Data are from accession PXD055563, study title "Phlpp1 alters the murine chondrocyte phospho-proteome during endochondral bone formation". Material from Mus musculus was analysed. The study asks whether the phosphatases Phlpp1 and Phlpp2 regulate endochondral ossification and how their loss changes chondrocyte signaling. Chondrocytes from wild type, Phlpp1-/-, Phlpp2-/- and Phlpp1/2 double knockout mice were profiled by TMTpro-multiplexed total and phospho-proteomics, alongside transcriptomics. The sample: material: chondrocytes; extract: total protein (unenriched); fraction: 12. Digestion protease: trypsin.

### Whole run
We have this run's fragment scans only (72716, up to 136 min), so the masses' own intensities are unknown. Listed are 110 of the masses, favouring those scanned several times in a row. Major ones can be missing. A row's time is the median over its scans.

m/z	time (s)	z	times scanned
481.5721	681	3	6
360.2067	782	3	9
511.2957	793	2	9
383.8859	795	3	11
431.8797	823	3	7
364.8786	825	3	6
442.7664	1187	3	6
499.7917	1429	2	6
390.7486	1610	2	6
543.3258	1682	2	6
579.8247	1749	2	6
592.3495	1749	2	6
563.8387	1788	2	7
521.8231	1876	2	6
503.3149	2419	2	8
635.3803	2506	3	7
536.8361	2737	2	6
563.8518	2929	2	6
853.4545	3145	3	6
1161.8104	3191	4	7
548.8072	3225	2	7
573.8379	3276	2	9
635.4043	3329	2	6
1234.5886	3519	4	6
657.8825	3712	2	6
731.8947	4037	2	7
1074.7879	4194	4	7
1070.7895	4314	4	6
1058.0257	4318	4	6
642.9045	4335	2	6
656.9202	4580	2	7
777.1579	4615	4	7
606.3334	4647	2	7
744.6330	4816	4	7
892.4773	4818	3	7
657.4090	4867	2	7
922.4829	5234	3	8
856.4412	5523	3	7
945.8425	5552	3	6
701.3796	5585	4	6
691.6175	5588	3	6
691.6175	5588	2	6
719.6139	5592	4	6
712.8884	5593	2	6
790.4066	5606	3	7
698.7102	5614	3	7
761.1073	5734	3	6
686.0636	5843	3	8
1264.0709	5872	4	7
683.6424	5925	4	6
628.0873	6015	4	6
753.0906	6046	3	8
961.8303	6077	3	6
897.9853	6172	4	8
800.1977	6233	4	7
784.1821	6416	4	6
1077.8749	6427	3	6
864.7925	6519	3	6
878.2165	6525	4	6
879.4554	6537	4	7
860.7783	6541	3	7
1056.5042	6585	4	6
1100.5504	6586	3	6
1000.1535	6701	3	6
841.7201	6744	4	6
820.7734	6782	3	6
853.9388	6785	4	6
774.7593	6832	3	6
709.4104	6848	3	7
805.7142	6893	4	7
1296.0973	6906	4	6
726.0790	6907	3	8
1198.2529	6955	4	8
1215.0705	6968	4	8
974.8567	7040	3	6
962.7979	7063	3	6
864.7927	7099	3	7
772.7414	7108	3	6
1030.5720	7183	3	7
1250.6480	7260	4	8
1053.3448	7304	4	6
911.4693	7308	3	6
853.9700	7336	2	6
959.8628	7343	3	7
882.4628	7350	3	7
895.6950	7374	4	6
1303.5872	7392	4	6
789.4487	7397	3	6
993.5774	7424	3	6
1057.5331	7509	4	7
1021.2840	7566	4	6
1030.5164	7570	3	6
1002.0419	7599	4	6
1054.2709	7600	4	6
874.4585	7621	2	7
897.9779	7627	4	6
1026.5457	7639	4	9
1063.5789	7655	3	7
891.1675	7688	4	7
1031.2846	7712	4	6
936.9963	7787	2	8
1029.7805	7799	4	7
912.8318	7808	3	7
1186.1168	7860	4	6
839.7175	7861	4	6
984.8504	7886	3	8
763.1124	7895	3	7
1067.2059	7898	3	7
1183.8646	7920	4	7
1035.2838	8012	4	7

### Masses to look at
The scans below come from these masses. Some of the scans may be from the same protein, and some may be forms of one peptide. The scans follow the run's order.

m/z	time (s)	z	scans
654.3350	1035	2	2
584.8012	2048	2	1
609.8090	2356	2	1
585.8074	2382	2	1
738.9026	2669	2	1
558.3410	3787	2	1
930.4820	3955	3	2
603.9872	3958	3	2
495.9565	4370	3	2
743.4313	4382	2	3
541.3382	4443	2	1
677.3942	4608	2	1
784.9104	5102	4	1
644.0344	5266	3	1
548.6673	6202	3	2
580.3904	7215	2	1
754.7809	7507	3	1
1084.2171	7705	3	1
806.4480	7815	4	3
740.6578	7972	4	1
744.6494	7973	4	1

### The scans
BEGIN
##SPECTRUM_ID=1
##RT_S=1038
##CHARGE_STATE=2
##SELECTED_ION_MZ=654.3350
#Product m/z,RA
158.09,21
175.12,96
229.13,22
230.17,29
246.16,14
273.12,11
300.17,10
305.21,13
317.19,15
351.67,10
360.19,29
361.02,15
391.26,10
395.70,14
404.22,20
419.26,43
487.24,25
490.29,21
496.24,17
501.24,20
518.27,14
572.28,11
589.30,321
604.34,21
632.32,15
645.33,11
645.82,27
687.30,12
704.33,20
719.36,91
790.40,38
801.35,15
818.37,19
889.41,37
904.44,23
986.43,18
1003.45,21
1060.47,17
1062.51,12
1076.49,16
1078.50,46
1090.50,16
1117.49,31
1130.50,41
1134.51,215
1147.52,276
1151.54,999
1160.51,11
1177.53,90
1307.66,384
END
Ions assigned: y1 +R at 175.12, y2 +A at 246.16, y3 +A at 317.19, y4 +S at 404.22, y5 +N at 518.27, y6 +A at 589.30, y7 +D at 704.33, y8 +N at 818.37, y9 +A at 889.41, b1 +[+304.2071]-N at 419.26, b2 +A at 490.29, b3 +N at 604.34, b4 +D at 719.36, b5 +A at 790.40, b6 +N at 904.44, b8 +SA at 1062.51, y1-NH3 at 158.09, y2-NH3 at 229.13, y3-NH3 at 300.17, y5-NH3 at 501.24, y6-NH3 at 572.28, y7-NH3 at 687.30, y8-NH3 at 801.35, a1 at 391.26, precursor-H2O²⁺ at 645.33, precursor-NH3²⁺ at 645.82, precursor at 1307.66, internal ANS at 273.12, tag ion at 305.21
First choice: [+304.2071]-NANDANSAAR
Est. probability: 99%

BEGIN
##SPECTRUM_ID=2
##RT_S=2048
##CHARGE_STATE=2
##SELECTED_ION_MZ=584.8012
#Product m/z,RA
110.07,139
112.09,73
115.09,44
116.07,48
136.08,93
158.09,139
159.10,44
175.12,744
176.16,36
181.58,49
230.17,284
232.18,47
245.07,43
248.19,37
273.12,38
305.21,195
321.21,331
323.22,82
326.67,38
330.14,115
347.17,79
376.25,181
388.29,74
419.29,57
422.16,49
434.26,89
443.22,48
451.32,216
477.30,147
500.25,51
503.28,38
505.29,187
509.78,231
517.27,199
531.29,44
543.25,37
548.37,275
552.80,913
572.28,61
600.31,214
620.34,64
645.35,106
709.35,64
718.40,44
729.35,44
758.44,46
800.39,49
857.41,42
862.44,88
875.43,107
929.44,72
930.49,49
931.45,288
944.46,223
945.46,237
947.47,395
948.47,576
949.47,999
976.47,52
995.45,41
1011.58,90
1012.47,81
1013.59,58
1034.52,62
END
Ions assigned: y1 +R at 175.12, y3 +GD at 347.17, y5 +GL at 517.27, b1 +[+304.2071]-A at 376.25, b2 +E at 505.29, b4 +M[+15.9949]G at 709.35, y1-NH3 at 158.09, y2-NH3 at 273.12, y3-NH3 at 330.14, y4-NH3 at 443.22, y5-NH3 at 500.25, y6-CH4SO at 600.31, y7-CH4SO at 729.35, b4-CH4SO at 645.35, b5-CH4SO at 758.44, b7-CH4SO at 930.49, b7-H2O at 976.47, a2 at 477.30, precursor-CH4SO²⁺ at 552.80, R-NH3 immonium at 112.09, tag ion at 305.21
First choice: [+304.2071]-AEM[+15.9949]GLGDR
Est. probability: 99%

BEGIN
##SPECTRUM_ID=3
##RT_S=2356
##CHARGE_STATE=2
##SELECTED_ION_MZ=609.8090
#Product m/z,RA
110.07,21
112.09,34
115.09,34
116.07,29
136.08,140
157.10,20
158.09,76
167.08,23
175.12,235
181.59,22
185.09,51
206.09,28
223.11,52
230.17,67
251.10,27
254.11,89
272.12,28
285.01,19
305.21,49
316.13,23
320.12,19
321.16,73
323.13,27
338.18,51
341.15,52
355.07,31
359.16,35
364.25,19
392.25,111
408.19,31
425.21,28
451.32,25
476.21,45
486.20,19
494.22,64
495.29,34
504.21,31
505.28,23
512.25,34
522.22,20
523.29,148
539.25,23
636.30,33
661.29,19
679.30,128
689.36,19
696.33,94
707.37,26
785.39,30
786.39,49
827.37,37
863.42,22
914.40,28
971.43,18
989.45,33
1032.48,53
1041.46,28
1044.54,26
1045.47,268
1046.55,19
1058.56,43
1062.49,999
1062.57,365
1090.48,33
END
Ions assigned: y1 +R at 175.12, y2 +Y at 338.18, y3 +S at 425.21, y4 +S at 512.25, y6 +PS at 696.33, y7 +M at 827.37, b1 +[+304.2071]-S at 392.25, b2 +M at 523.29, b4 +PS at 707.37, y1-NH3 at 158.09, y2-NH3 at 321.16, y3-NH3 at 408.19, y6-NH3 at 679.30, b2-H2O at 505.28, b4-H2O at 689.36, b6-H2O at 863.42, a1 at 364.25, a2 at 495.29, internal PSS-H2O at 254.11, internal PSS at 272.12, internal MPS at 316.13, internal PSSS at 359.16, internal PSSSY at 522.22, R-NH3 immonium at 112.09, Y immonium at 136.08, tag ion at 305.21
First choice: [+304.2071]-SMPSSSYR
Est. probability: 99%

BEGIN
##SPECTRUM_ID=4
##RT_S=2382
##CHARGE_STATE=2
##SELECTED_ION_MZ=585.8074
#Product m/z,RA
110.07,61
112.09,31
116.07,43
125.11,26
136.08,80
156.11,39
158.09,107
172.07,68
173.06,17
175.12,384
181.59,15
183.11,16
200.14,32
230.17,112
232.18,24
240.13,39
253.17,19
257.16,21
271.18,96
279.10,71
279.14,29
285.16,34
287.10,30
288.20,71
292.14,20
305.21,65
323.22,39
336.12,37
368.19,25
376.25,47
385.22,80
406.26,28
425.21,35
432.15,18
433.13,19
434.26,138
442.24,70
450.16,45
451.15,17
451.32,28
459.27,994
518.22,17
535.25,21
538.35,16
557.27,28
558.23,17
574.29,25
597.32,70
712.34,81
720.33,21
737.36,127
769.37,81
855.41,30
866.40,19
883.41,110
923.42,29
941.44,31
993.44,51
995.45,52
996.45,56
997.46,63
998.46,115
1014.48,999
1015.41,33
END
Ions assigned: y1 +R at 175.12, y2 +I at 288.20, y4 +GN at 459.27, y5 +D at 574.29, y6 +Y at 737.36, b1 +[+304.2071]-E at 434.26, b2 +Y at 597.32, b3 +D at 712.34, b4 +G at 769.37, b5 +N at 883.41, y1-NH3 at 158.09, y2-NH3 at 271.18, y3-NH3 at 385.22, y4-NH3 at 442.24, y5-NH3 at 557.27, y5-NH3²⁺ at 279.14, y6-NH3 at 720.33, a1 at 406.26, a5 at 855.41, internal GN at 172.07, internal DG at 173.06, internal YD at 279.10, internal GNI at 285.16, internal DGN at 287.10, internal YDG at 336.12, internal YDGN at 450.16, R-NH3 immonium at 112.09, Y immonium at 136.08, tag ion at 305.21
First choice: [+304.2071]-EYDGNIR
Est. probability: 99%

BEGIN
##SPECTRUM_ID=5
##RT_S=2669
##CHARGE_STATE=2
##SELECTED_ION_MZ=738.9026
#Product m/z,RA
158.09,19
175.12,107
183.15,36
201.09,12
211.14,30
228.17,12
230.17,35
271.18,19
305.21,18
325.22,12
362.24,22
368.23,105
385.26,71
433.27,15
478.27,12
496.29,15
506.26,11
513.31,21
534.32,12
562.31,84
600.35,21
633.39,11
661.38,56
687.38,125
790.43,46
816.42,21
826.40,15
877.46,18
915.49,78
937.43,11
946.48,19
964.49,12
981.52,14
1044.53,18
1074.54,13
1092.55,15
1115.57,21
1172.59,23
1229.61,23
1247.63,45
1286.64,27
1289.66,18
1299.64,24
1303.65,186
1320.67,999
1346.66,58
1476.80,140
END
Ions assigned: y1 +R at 175.12, y3 +PL at 385.26, y4 +Q at 513.31, y5 +S at 600.35, y6 +S at 687.38, y7 +E at 816.42, y8 +V at 915.49, y9 +E at 1044.53, y10 +A at 1115.57, b1 +[+304.2071]-G at 362.24, b2 +A at 433.27, b3 +E at 562.31, b4 +V at 661.38, b5 +E at 790.43, b6 +S at 877.46, b7 +S at 964.49, b8 +Q at 1092.55, y1-NH3 at 158.09, y2-NH3 at 271.18, y3-NH3 at 368.23, y4-NH3 at 496.29, b7-H2O at 946.48, b8-H2O at 1074.54, a3 at 534.32, a4 at 633.39, precursor at 1476.80, tag ion at 305.21
First choice: [+304.2071]-GAEVESSQPLR
Est. probability: 99%

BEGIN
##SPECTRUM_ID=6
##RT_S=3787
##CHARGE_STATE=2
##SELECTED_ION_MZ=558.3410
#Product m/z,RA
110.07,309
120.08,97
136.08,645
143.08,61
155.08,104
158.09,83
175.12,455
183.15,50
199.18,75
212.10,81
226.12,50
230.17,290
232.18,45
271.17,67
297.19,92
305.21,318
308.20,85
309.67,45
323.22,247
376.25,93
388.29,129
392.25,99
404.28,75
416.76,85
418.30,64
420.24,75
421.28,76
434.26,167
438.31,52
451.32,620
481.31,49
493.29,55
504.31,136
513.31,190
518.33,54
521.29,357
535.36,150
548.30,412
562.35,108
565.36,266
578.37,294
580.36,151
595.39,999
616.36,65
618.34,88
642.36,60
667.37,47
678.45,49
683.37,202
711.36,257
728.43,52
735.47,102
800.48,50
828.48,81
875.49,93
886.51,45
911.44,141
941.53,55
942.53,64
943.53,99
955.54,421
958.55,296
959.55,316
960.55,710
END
Ions assigned: y1 +R at 175.12, y5 at 595.39, b1 +[+304.2071]-S at 392.25, b2 +E at 521.29, b3 +P at 618.34, b5 +PL at 828.48, y1-NH3 at 158.09, y2-NH3 at 271.17, y4-NH3 at 481.31, y5-NH3 at 578.37, a2 at 493.29, a5 at 800.48, internal PPL at 308.20, internal PPLL at 421.28, tag ion at 305.21
First choice: [+304.2071]-SEPPLLR
Est. probability: 95%

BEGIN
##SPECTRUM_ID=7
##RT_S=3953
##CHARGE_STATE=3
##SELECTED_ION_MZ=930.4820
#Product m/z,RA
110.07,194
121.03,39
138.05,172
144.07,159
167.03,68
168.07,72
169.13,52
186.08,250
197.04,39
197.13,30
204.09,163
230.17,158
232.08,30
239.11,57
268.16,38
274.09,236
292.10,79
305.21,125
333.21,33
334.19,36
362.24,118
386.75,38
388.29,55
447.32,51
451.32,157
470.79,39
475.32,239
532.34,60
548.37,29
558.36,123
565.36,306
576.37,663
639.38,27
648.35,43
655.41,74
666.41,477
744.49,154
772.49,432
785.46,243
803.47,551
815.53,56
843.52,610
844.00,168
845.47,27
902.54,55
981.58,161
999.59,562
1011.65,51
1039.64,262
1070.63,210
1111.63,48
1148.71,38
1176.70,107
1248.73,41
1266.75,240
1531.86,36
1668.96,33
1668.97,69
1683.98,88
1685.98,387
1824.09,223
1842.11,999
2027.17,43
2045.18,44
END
Ions assigned: y1 +K[+304.2071] at 451.32, y2 +N at 565.36, y3 +T at 666.41, y4 +H at 803.47, y5 +V at 902.54, y6 +P at 999.59, y7 +A at 1070.63, y9 +PV at 1266.75, b1 +[+304.2071]-G at 362.24, b2 +L at 475.32, b3 +T at 576.37, b5 +PV at 772.49, b6 +A at 843.52, b8 +PV at 1039.64, b9 +H at 1176.70, b10²⁺ +T at 639.38, y4-H2O at 785.46, y6-H2O at 981.58, y9-H2O at 1248.73, b3-H2O at 558.36, b4-H2O at 655.41, a2 at 447.32, a3 at 548.37, a5 at 744.49, a6 at 815.53, a8 at 1011.65, a9 at 1148.71, HexNAc fragment at 138.05, HexNAc fragment at 144.07, HexNAc-2H2O at 168.07, HexNAc-H2O at 186.08, HexNAc at 204.09, NeuAc-H2O at 274.09, NeuAc at 292.10, Y0 at 1842.11, Y1 at 2045.18, internal PV-CO at 169.13, internal PV at 197.13, internal HT at 239.11, internal PVA at 268.16, internal PVH at 334.19, H immonium at 110.07, tag ion at 305.21
First choice: [+304.2071]-GLTPVAPVHTNK[+304.2071] with O-linked sugar of composition HexNAc1Hex1NeuAc2 (+947.323 Da) (unlocalised)
Est. probability: 90%

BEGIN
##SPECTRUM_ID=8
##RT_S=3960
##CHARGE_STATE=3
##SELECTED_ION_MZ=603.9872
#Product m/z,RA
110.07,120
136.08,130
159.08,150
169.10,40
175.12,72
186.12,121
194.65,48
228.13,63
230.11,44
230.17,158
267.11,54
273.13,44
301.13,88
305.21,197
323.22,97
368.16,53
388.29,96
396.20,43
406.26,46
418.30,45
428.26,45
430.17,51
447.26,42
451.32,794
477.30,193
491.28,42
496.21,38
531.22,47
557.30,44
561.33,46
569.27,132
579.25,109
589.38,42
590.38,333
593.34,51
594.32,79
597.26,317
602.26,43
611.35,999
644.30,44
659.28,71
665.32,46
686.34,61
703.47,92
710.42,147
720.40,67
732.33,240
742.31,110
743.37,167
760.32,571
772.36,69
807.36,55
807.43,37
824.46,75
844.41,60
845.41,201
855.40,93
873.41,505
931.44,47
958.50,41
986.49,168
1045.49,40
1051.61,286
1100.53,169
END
Ions assigned: y1 +K[+304.2071] at 451.32, y2 +C[+57.0215] at 611.35, y3 +V at 710.42, y4 +N at 824.46, b2 +TG at 159.08, b3 +A at 230.11, b6 +TEH at 597.26, b7 +Y at 760.32, b8 +L at 873.41, b9 +I at 986.49, b10 +N at 1100.53, y2-H2O at 593.34, y2-NH3 at 594.32, y4-NH3 at 807.43, b6-H2O at 579.25, b7-H2O at 742.31, b8-H2O at 855.40, a6 at 569.27, a7 at 732.33, a8 at 845.41, a9 at 958.50, internal IN at 228.13, internal EH at 267.11, internal HY-CO at 273.13, internal HY at 301.13, internal TEH at 368.16, internal EHY at 430.17, internal TEHY at 531.22, H immonium at 110.07, Y immonium at 136.08, tag ion at 305.21
First choice: TGATEHYLINVC[+57.0215]K[+304.2071]
Est. probability: 99%

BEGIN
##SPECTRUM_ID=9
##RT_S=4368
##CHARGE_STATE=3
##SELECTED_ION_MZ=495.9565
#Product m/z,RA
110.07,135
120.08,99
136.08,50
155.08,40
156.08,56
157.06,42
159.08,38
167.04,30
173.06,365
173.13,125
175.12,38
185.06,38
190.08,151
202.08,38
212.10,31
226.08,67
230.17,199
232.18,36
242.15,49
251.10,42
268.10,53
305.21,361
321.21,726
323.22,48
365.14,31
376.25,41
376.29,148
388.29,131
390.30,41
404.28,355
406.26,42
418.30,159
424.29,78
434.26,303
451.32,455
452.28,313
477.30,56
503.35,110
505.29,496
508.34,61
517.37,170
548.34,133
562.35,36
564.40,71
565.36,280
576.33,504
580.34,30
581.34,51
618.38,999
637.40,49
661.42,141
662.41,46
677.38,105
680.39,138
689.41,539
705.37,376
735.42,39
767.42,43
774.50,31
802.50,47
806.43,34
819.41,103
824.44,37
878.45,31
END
Ions assigned: y1 +K[+304.2071] at 451.32, y3 +PN at 662.41, b1 +[+304.2071]-F at 452.28, b2 +L at 565.36, b3 +D at 680.39, b4 +S at 767.42, b5 +G at 824.44, y2-NH3 at 548.34, b5-H2O at 806.43, a1 at 424.29, F immonium at 120.08, tag ion at 305.21
First choice: [+304.2071]-FLDSGPNK[+304.2071]
Est. probability: 98%

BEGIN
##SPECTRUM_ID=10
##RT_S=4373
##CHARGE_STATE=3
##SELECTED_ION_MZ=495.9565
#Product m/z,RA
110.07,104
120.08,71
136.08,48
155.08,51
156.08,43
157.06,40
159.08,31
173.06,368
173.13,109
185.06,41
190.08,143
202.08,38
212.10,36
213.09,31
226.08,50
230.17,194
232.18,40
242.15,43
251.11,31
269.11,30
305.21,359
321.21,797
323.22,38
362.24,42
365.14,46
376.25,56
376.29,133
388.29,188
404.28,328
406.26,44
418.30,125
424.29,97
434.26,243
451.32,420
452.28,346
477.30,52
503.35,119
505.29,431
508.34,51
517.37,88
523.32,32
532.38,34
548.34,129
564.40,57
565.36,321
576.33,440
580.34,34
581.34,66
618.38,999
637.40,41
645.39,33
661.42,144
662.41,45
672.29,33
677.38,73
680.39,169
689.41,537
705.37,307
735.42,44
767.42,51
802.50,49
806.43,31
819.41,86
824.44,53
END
Same precursor as scan 9 and at about the same time. Shared peaks include that scan's b1, b2, b3, b4, b5, y1 and y3.
Ions assigned: y1 +K[+304.2071] at 451.32, y3 +PN at 662.41, b1 +[+304.2071]-F at 452.28, b2 +L at 565.36, b3 +D at 680.39, b4 +S at 767.42, b5 +G at 824.44, y2-NH3 at 548.34, y3-NH3 at 645.39, b5-H2O at 806.43, a1 at 424.29, F immonium at 120.08, tag ion at 305.21
First choice: [+304.2071]-FLDSGPNK[+304.2071]
Est. probability: 98%

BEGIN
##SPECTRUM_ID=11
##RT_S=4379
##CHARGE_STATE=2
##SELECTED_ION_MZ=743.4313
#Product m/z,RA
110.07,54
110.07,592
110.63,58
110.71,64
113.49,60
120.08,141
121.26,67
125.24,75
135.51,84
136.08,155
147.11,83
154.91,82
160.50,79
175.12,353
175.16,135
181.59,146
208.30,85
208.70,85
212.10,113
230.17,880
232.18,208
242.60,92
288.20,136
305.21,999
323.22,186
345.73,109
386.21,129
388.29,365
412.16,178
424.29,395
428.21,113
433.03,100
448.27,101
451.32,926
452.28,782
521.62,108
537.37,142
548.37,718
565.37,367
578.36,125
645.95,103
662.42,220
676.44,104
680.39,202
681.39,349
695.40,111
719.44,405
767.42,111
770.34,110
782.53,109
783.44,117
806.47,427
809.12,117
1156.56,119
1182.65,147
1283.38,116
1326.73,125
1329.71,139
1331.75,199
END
Same neutral mass as scan 9, in a different charge state and at about the same time. Recurring here: scan 9's b1, b2, b3, b4, y1 and y3.
Ions assigned: y1 +K[+304.2071] at 451.32, y3 +PN at 662.42, y4 +G at 719.44, y5 +S at 806.47, b1 +[+304.2071]-F at 452.28, b2 +L at 565.37, b3 +D at 680.39, b4 +S at 767.42, a1 at 424.29, a2 at 537.37, F immonium at 120.08, tag ion at 305.21
First choice: [+304.2071]-FLDSGPNK[+304.2071]
Est. probability: 90%
Alternative assignments: [+304.2071]-FLDSGNPK[+304.2071] (confidence 5%)
The order of two neighbouring residues is in doubt.

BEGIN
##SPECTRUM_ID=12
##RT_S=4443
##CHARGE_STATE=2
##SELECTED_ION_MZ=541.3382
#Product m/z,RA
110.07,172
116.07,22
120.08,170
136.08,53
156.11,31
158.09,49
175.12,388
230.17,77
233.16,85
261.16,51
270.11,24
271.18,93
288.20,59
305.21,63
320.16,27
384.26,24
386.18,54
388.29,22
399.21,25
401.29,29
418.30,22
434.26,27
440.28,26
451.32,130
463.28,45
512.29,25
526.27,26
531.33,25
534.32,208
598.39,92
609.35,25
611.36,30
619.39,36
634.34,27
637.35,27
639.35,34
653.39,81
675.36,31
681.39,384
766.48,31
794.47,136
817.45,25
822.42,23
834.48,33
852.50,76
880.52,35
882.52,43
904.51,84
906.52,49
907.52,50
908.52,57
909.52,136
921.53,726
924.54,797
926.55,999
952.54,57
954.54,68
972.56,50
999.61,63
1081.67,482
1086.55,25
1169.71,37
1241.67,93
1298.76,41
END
Ions assigned: y1 +R at 175.12, y2 +I at 288.20, y3 +I at 401.29, y5 +AF at 619.39, b2 +[+304.2071]-GT at 463.28, b3 +A at 534.32, b4 +F at 681.39, b5 +I at 794.47, y1-NH3 at 158.09, y2-NH3 at 271.18, y3-NH3 at 384.26, y4-NH3 at 531.33, a4 at 653.39, a5 at 766.48, precursor at 1081.67, internal TAF at 320.16, F immonium at 120.08, tag ion at 305.21
First choice: [+304.2071]-GTAFIIR
Est. probability: 99%

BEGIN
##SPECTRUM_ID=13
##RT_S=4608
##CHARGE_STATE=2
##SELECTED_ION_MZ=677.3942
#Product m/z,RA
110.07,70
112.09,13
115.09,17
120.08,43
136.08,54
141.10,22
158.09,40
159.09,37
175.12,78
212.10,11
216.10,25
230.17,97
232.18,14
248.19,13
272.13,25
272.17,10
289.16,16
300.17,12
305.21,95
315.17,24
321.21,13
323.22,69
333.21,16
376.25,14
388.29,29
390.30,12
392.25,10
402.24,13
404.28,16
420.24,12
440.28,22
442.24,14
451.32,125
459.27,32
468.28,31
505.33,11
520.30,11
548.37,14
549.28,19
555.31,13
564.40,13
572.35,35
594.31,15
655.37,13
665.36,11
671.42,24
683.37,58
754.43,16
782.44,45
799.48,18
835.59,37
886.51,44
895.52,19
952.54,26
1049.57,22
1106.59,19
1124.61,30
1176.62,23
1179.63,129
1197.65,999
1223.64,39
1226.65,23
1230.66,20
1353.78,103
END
Ions assigned: y1 +R at 175.12, y3 +GG at 289.16, y4 +L at 402.24, y5 +G at 459.27, y6 +L at 572.35, y7 +V at 671.42, y8 +Q at 799.48, y9 +S at 886.51, b1 +[+304.2071]-Y at 468.28, b2 +S at 555.31, b3 +Q at 683.37, b4 +V at 782.44, b5 +L at 895.52, b6 +G at 952.54, y1-NH3 at 158.09, y3-NH3 at 272.13, y5-NH3 at 442.24, b3-H2O at 665.36, a1 at 440.28, a3 at 655.37, precursor at 1353.78, internal SQV at 315.17, R-NH3 immonium at 112.09, Y immonium at 136.08, tag ion at 305.21
First choice: [+304.2071]-YSQVLGLGGR
Est. probability: 99%

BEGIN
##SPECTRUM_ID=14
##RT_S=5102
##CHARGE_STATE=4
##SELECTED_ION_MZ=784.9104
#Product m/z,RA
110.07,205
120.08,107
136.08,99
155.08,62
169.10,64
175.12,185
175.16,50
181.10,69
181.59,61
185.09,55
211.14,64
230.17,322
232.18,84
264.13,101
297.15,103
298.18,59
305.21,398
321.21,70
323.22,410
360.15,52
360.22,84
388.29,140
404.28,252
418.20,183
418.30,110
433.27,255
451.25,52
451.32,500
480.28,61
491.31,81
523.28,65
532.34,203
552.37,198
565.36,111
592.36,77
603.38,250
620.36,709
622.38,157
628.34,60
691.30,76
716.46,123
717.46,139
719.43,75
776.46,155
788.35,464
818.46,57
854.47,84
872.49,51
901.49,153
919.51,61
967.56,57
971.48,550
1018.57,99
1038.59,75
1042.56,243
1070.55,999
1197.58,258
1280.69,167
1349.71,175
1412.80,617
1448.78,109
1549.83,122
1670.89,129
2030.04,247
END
Ions assigned: y1 +R at 175.12, y3²⁺ +AD at 181.10, y4 +G at 418.20, y7 +SAD at 691.30, y8 +P at 788.35, y12 at 1197.58, b3 +[+304.2071]-GEH at 628.34, b6 +TQN at 971.48, b7 +V at 1070.55, b9 +PL at 1280.69, b10-H2O at 1349.71, b11-H2O at 1448.78, b12-H2O at 1549.83, a7 at 1042.56, internal PAQ at 297.15, internal PLS at 298.18, H immonium at 110.07, tag ion at 305.21
First choice: [+304.2071]-GEHTQNVPLSVTLATSPAQLPSADGADR
Est. probability: 90%

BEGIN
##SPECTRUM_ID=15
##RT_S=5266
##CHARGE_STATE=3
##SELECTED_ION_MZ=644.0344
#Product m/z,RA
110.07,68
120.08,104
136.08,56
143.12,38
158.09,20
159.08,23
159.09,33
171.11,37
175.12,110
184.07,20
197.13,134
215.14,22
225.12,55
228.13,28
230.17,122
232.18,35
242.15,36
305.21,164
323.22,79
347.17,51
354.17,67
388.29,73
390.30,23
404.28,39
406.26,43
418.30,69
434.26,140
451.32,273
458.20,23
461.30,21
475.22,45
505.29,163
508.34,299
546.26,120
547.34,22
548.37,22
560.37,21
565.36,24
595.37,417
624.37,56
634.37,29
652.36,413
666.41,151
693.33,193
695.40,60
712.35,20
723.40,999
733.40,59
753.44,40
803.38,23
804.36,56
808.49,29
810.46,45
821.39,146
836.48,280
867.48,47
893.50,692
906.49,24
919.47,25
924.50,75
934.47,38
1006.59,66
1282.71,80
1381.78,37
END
Ions assigned: y1 +K[+304.2071] at 451.32, y2 +G at 508.34, y3 +S at 595.37, y4 +A at 666.41, y5 +S at 753.44, y6 +G at 810.46, y7 +G at 867.48, y8 +G at 924.50, b1 +[+304.2071]-E at 434.26, b2 +A at 505.29, b3 +F at 652.36, b4 +A at 723.40, b5 +I at 836.48, b6 +G at 893.50, b7 +L at 1006.59, y8-H2O at 906.49, a1 at 406.26, a3 at 624.37, a4 at 695.40, a5 at 808.49, internal IG-CO at 143.12, internal SA at 159.08, internal IG at 171.11, internal GLG at 228.13, internal AIG at 242.15, F immonium at 120.08, tag ion at 305.21
First choice: [+304.2071]-EAFAIGLGGGSASGK[+304.2071]
Est. probability: 99%

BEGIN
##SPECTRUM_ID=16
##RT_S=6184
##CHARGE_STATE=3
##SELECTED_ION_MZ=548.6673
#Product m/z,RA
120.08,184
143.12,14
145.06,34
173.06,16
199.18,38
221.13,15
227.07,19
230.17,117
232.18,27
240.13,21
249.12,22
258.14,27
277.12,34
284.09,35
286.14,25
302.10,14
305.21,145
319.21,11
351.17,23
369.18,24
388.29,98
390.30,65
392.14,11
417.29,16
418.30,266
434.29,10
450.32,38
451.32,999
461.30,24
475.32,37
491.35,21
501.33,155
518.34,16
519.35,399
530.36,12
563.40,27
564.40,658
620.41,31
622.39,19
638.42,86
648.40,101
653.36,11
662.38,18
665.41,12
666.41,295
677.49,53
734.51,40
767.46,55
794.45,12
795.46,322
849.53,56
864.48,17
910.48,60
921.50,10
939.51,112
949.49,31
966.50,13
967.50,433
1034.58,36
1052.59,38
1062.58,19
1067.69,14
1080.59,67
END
Ions assigned: y1 +K[+304.2071] at 451.32, y2 +L at 564.40, y3 +L at 677.49, y4 +G at 734.51, y5 +N[+0.9840] at 849.53, b1 +[+304.2071]-L at 418.30, b2 +T at 519.35, b3 +F at 666.41, b4 +E at 795.46, b5 +N[+0.9840] at 910.48, b6 +G at 967.50, b7 +L at 1080.59, y1-NH3 at 434.29, b2-H2O at 501.33, b3-H2O at 648.40, b6-H2O at 949.49, b7-H2O at 1062.58, a1 at 390.30, a2 at 491.35, a3 at 638.42, a4 at 767.46, a6 at 939.51, a7 at 1052.59, internal N[+0.9840]G-CO at 145.06, internal N[+0.9840]G at 173.06, internal TF-CO at 221.13, internal TF at 249.12, internal FE at 277.12, internal EN[+0.9840]G-H2O at 284.09, internal N[+0.9840]GL at 286.14, internal EN[+0.9840]G at 302.10, internal FEN[+0.9840] at 392.14, F immonium at 120.08, tag ion at 305.21
First choice: [+304.2071]-LTFEN[+0.9840]GLLK[+304.2071]
Est. probability: 99%

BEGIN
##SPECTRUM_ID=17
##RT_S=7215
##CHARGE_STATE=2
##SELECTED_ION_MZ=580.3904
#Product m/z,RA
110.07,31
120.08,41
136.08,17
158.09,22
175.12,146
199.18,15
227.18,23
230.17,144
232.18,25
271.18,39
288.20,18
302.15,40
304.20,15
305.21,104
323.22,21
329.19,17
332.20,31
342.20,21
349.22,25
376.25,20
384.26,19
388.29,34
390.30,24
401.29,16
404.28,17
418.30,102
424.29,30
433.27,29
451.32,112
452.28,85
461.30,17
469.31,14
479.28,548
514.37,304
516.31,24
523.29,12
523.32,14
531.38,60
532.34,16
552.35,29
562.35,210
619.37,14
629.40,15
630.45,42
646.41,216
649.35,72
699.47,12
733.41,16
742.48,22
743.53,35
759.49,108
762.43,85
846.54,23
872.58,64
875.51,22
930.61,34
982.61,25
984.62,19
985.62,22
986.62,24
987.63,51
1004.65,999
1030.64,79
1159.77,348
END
Ions assigned: y1 +R at 175.12, y2 +L at 288.20, y3 +L at 401.29, y4 +I at 514.37, y5 +D at 629.40, y6 +I at 742.48, b1 +[+304.2071]-L at 418.30, b2 +I at 531.38, b3 +D at 646.41, b4 +I at 759.49, b5 +L at 872.58, y1-NH3 at 158.09, y2-NH3 at 271.18, y3-NH3 at 384.26, a1 at 390.30, precursor at 1159.77, internal IDI at 342.20, tag ion at 305.21
First choice: [+304.2071]-LIDILLR
Est. probability: 90%

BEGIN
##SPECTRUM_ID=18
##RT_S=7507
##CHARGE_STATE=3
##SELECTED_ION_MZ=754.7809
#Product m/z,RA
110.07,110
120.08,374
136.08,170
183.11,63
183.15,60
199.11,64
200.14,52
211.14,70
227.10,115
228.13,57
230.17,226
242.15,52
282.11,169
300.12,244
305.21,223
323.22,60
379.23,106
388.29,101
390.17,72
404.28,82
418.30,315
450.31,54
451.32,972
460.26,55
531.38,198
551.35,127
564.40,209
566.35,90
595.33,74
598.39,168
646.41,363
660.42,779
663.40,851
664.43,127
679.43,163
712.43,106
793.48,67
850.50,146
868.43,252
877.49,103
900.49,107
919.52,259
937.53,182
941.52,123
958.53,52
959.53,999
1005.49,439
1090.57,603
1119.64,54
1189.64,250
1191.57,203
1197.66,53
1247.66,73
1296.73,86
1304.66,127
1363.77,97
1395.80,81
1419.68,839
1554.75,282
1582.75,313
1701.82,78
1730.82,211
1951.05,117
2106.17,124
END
Ions assigned: y1 +K[+304.2071] at 451.32, y2 +D at 566.35, y3 +P at 663.40, b1 +[+304.2071]-L at 418.30, b2 +L at 531.38, b3 +E at 660.42, b6 +PSD at 959.53, b7 +M at 1090.57, b8 +V at 1189.64, b6-H2O at 941.52, internal PSD-H2O at 282.11, internal PSD at 300.12, tag ion at 305.21
First choice: [+304.2071]-LLEPSDMVLLAIPDK[+304.2071]
Est. probability: 99%
Apparently also in the isolation window: [+304.2071]-FSEAEHWLDYFPPLAVQDLK[+304.2071], charge 4, m/z 754.15; its peaks: y2 at 564.40, y3 at 679.43, b5 at 868.43, b6 at 1005.49, b7 at 1191.57, b8 at 1304.66, b9 at 1419.68, b10 at 1582.75

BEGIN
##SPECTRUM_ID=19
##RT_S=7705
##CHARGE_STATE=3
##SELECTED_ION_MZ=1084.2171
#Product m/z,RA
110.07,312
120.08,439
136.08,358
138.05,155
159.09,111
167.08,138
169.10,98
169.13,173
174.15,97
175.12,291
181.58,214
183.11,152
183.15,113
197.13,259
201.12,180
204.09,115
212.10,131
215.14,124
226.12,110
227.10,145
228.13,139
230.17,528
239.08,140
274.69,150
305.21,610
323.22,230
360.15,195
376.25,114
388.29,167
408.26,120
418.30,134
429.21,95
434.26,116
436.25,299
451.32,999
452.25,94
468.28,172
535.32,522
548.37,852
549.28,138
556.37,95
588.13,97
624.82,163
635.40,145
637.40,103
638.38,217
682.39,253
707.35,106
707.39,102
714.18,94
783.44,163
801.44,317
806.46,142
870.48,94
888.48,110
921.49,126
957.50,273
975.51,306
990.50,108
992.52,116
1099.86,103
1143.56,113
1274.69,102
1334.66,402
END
Ions assigned: y1 +K[+304.2071] at 451.32, y2 +W at 637.40, b1 +[+304.2071]-Y at 468.28, b3 +GL at 638.38, b4 +Y at 801.44, b5 +S at 888.48, b6 +S at 975.51, b9 +PFD at 1334.66, b4-H2O at 783.44, b6-H2O at 957.50, internal PFD at 360.15, F immonium at 120.08, Y immonium at 136.08, W immonium at 159.09, tag ion at 305.21
First choice: [+304.2071]-YGLYSSPFDPVLFDLEM[+15.9949]SGSSWK[+304.2071] at M+1
Est. probability: 80%
Alternative assignments: [+304.2071]-YGLYSSPFDP[+15.9949]VLFDLEMSGSSWK[+304.2071] at M+1 (confidence 5%)
The site of the modification is ambiguous.

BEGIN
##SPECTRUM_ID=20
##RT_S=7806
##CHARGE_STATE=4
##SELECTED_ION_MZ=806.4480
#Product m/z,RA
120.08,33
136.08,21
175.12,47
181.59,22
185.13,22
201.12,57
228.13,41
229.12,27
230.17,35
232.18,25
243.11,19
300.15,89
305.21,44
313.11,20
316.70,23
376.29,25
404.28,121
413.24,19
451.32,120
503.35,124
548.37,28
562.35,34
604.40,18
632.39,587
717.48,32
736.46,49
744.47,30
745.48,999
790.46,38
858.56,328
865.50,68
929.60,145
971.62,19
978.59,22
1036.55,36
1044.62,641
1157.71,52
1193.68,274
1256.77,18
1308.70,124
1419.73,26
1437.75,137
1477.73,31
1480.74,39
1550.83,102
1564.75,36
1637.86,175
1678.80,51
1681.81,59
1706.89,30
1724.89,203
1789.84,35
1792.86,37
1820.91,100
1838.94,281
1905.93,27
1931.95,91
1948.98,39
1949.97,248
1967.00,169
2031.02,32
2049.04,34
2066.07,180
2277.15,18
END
Ions assigned: y1 +R at 175.12, y3 +K[+304.2071]E at 736.46, y4 +E at 865.50, y5 +I at 978.59, y7 +SQ at 1193.68, y8 +D at 1308.70, y9 +E at 1437.75, y10 +L at 1550.83, y11 +S at 1637.86, y12 +S at 1724.89, y13 +N at 1838.94, y14 +Q at 1967.00, y15 +V at 2066.07, b1 +[+304.2071]-V at 404.28, b2 +V at 503.35, b3 +E at 632.39, b4 +L at 745.48, b5 +L at 858.56, b6 +A at 929.60, b7 +D at 1044.62, b8 +I at 1157.71, b9 +V at 1256.77, y9-H2O at 1419.73, y12-H2O at 1706.89, y13-H2O at 1820.91, y14-H2O at 1948.98, y14-NH3 at 1949.97, y15-NH3 at 2049.04, y17-NH3 at 2277.15, a1 at 376.29, a3 at 604.40, a4 at 717.48, internal LA at 185.13, internal SL at 201.12, internal VQ at 228.13, internal VE at 229.12, internal QN at 243.11, internal LAD at 300.15, internal LLAD at 413.24, internal EK[+304.2071] at 562.35, tag ion at 305.21
First choice: [+304.2071]-VVELLADIVQNSSLEDSQIEK[+304.2071]ER
Est. probability: 99%

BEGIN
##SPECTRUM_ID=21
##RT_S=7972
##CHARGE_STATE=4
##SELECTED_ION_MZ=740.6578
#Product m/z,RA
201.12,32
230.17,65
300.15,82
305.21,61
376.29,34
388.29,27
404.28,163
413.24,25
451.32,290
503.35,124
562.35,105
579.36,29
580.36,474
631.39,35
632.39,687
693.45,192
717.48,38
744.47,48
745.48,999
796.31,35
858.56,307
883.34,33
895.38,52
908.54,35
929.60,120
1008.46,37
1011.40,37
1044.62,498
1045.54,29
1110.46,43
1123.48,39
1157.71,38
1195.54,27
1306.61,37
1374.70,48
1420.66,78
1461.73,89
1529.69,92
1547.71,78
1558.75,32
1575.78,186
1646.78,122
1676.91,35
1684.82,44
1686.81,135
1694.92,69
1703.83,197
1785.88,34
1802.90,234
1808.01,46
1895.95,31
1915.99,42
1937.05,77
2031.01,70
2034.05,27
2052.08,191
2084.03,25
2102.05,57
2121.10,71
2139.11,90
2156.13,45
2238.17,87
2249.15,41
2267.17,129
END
Ions assigned: -
First choice: unassigned

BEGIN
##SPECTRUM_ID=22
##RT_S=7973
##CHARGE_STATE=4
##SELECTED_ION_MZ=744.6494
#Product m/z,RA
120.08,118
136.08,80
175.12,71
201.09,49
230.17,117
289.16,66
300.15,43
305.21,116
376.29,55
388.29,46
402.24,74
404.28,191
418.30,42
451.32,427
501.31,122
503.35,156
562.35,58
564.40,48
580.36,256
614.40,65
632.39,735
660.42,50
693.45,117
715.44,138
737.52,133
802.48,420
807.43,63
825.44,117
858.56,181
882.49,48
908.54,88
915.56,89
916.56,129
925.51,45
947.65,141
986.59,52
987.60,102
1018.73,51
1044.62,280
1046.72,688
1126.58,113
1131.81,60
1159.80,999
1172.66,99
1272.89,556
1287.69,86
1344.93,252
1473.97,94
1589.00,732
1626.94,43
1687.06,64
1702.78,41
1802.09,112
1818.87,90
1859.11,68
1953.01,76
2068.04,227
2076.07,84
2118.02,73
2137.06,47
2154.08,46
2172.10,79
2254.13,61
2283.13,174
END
Compared with scan 20, the neutral mass is about 247.19 Da lighter. The peaks in common include that scan's b1, b2, b3, b5 and b7. Shifted by that mass: scan 20's y15 to 1818.87 (y13 here).
Ions assigned: y1 +K[+304.2071] at 451.32, y2 +E at 580.36, y3 +I at 693.45, y5 +SQ at 908.54, y13 at 1818.87, y16 +ADI at 2118.02, b1 +[+304.2071]-V at 404.28, b2 +V at 503.35, b3 +E at 632.39, b5 +LL at 858.56, b7 +AD at 1044.62, b15 at 1953.01, b16 +D at 2068.04, b18 +SQ at 2283.13, y2-H2O at 562.35, y12-NH3 at 1702.78, b17-H2O at 2137.06, a1 at 376.29, internal LAD at 300.15, tag ion at 305.21
First choice: [+304.2071]-VVELLADIVQNSSLEDSQIEK[+304.2071] with a calcium ion in place of two protons (+37.947 Da) (unlocalised)
Est. probability: 90%

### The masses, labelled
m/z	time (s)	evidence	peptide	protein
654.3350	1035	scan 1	[+304.2071]-NANDANSAAR	Birc6
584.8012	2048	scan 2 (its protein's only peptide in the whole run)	[+304.2071]-AEM[+15.9949]GLGDR	Slc20a1 (rests on one peptide)
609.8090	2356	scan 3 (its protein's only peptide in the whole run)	[+304.2071]-SMPSSSYR	Ubl7 (rests on one peptide)
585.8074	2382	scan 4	[+304.2071]-EYDGNIR	Birc6
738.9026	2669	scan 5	[+304.2071]-GAEVESSQPLR	Igf2r
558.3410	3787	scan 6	[+304.2071]-SEPPLLR	Uckl1
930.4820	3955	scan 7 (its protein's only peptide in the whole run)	[+304.2071]-GLTPVAPVHTNK[+304.2071] and O-linked sugar of composition HexNAc1Hex1NeuAc2 (+947.323 Da), position not fixed by the fragments	Tmem165 (rests on one peptide)
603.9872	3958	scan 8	TGATEHYLINVC[+57.0215]K[+304.2071]	Igf2r
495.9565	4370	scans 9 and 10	[+304.2071]-FLDSGPNK[+304.2071]	Birc6
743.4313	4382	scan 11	[+304.2071]-FLDSGPNK[+304.2071]	Birc6
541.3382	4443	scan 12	[+304.2071]-GTAFIIR	Igf2r
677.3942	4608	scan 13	[+304.2071]-YSQVLGLGGR	Xrcc1
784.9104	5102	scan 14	[+304.2071]-GEHTQNVPLSVTLATSPAQLPSADGADR	Birc6
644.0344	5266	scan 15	[+304.2071]-EAFAIGLGGGSASGK[+304.2071]	Uckl1
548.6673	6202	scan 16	[+304.2071]-LTFEN[+0.9840]GLLK[+304.2071]	Igf2r
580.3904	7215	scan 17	[+304.2071]-LIDILLR	Birc6 (or a close relative)
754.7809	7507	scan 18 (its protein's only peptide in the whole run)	[+304.2071]-LLEPSDMVLLAIPDK[+304.2071]	Ehbp1 (rests on one peptide)
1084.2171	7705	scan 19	[+304.2071]-YGLYSSPFDPVLFDLEM[+15.9949]SGSSWK[+304.2071] at M+1 (site uncertain)	Birc6
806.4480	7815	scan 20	[+304.2071]-VVELLADIVQNSSLEDSQIEK[+304.2071]ER	Uqcrc1
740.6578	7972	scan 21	no label	-
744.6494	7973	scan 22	[+304.2071]-VVELLADIVQNSSLEDSQIEK[+304.2071] with a calcium ion in place of two protons (+37.947 Da); the site is not settled	Uqcrc1

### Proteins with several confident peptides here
- Scans 1, 4, 9, 10, 11, 14, 17 and 19: 6 peptides of Dual E2 ubiquitin-conjugating enzyme/E3 ubiquitin-protein ligase BIRC6 (Birc6, O88738). These scans cover residues 363-390, 1501-1523, 3155-3162, 3419-3425, 4590-4599 and 4751-4757 of its 4882 residues. 1 of the peptides could also come from a close relative.
- Scans 5, 8, 12 and 16: 4 peptides of Cation-independent mannose-6-phosphate receptor (Igf2r, Q07113). These scans cover residues 1026-1032, 1295-1303, 1390-1402 and 2418-2428 of its 2483 residues.
- Scans 6 and 15: 2 peptides of Uridine-cytidine kinase-like 1 (Uckl1, Q91YL3). These scans cover residues 67-73 and 97-111 of its 548 residues.
- Scans 20 and 22: 2 peptides of Cytochrome b-c1 complex subunit 1, mitochondrial (Uqcrc1, Q9CZ13). These scans cover residues 143-165 of its 480 residues.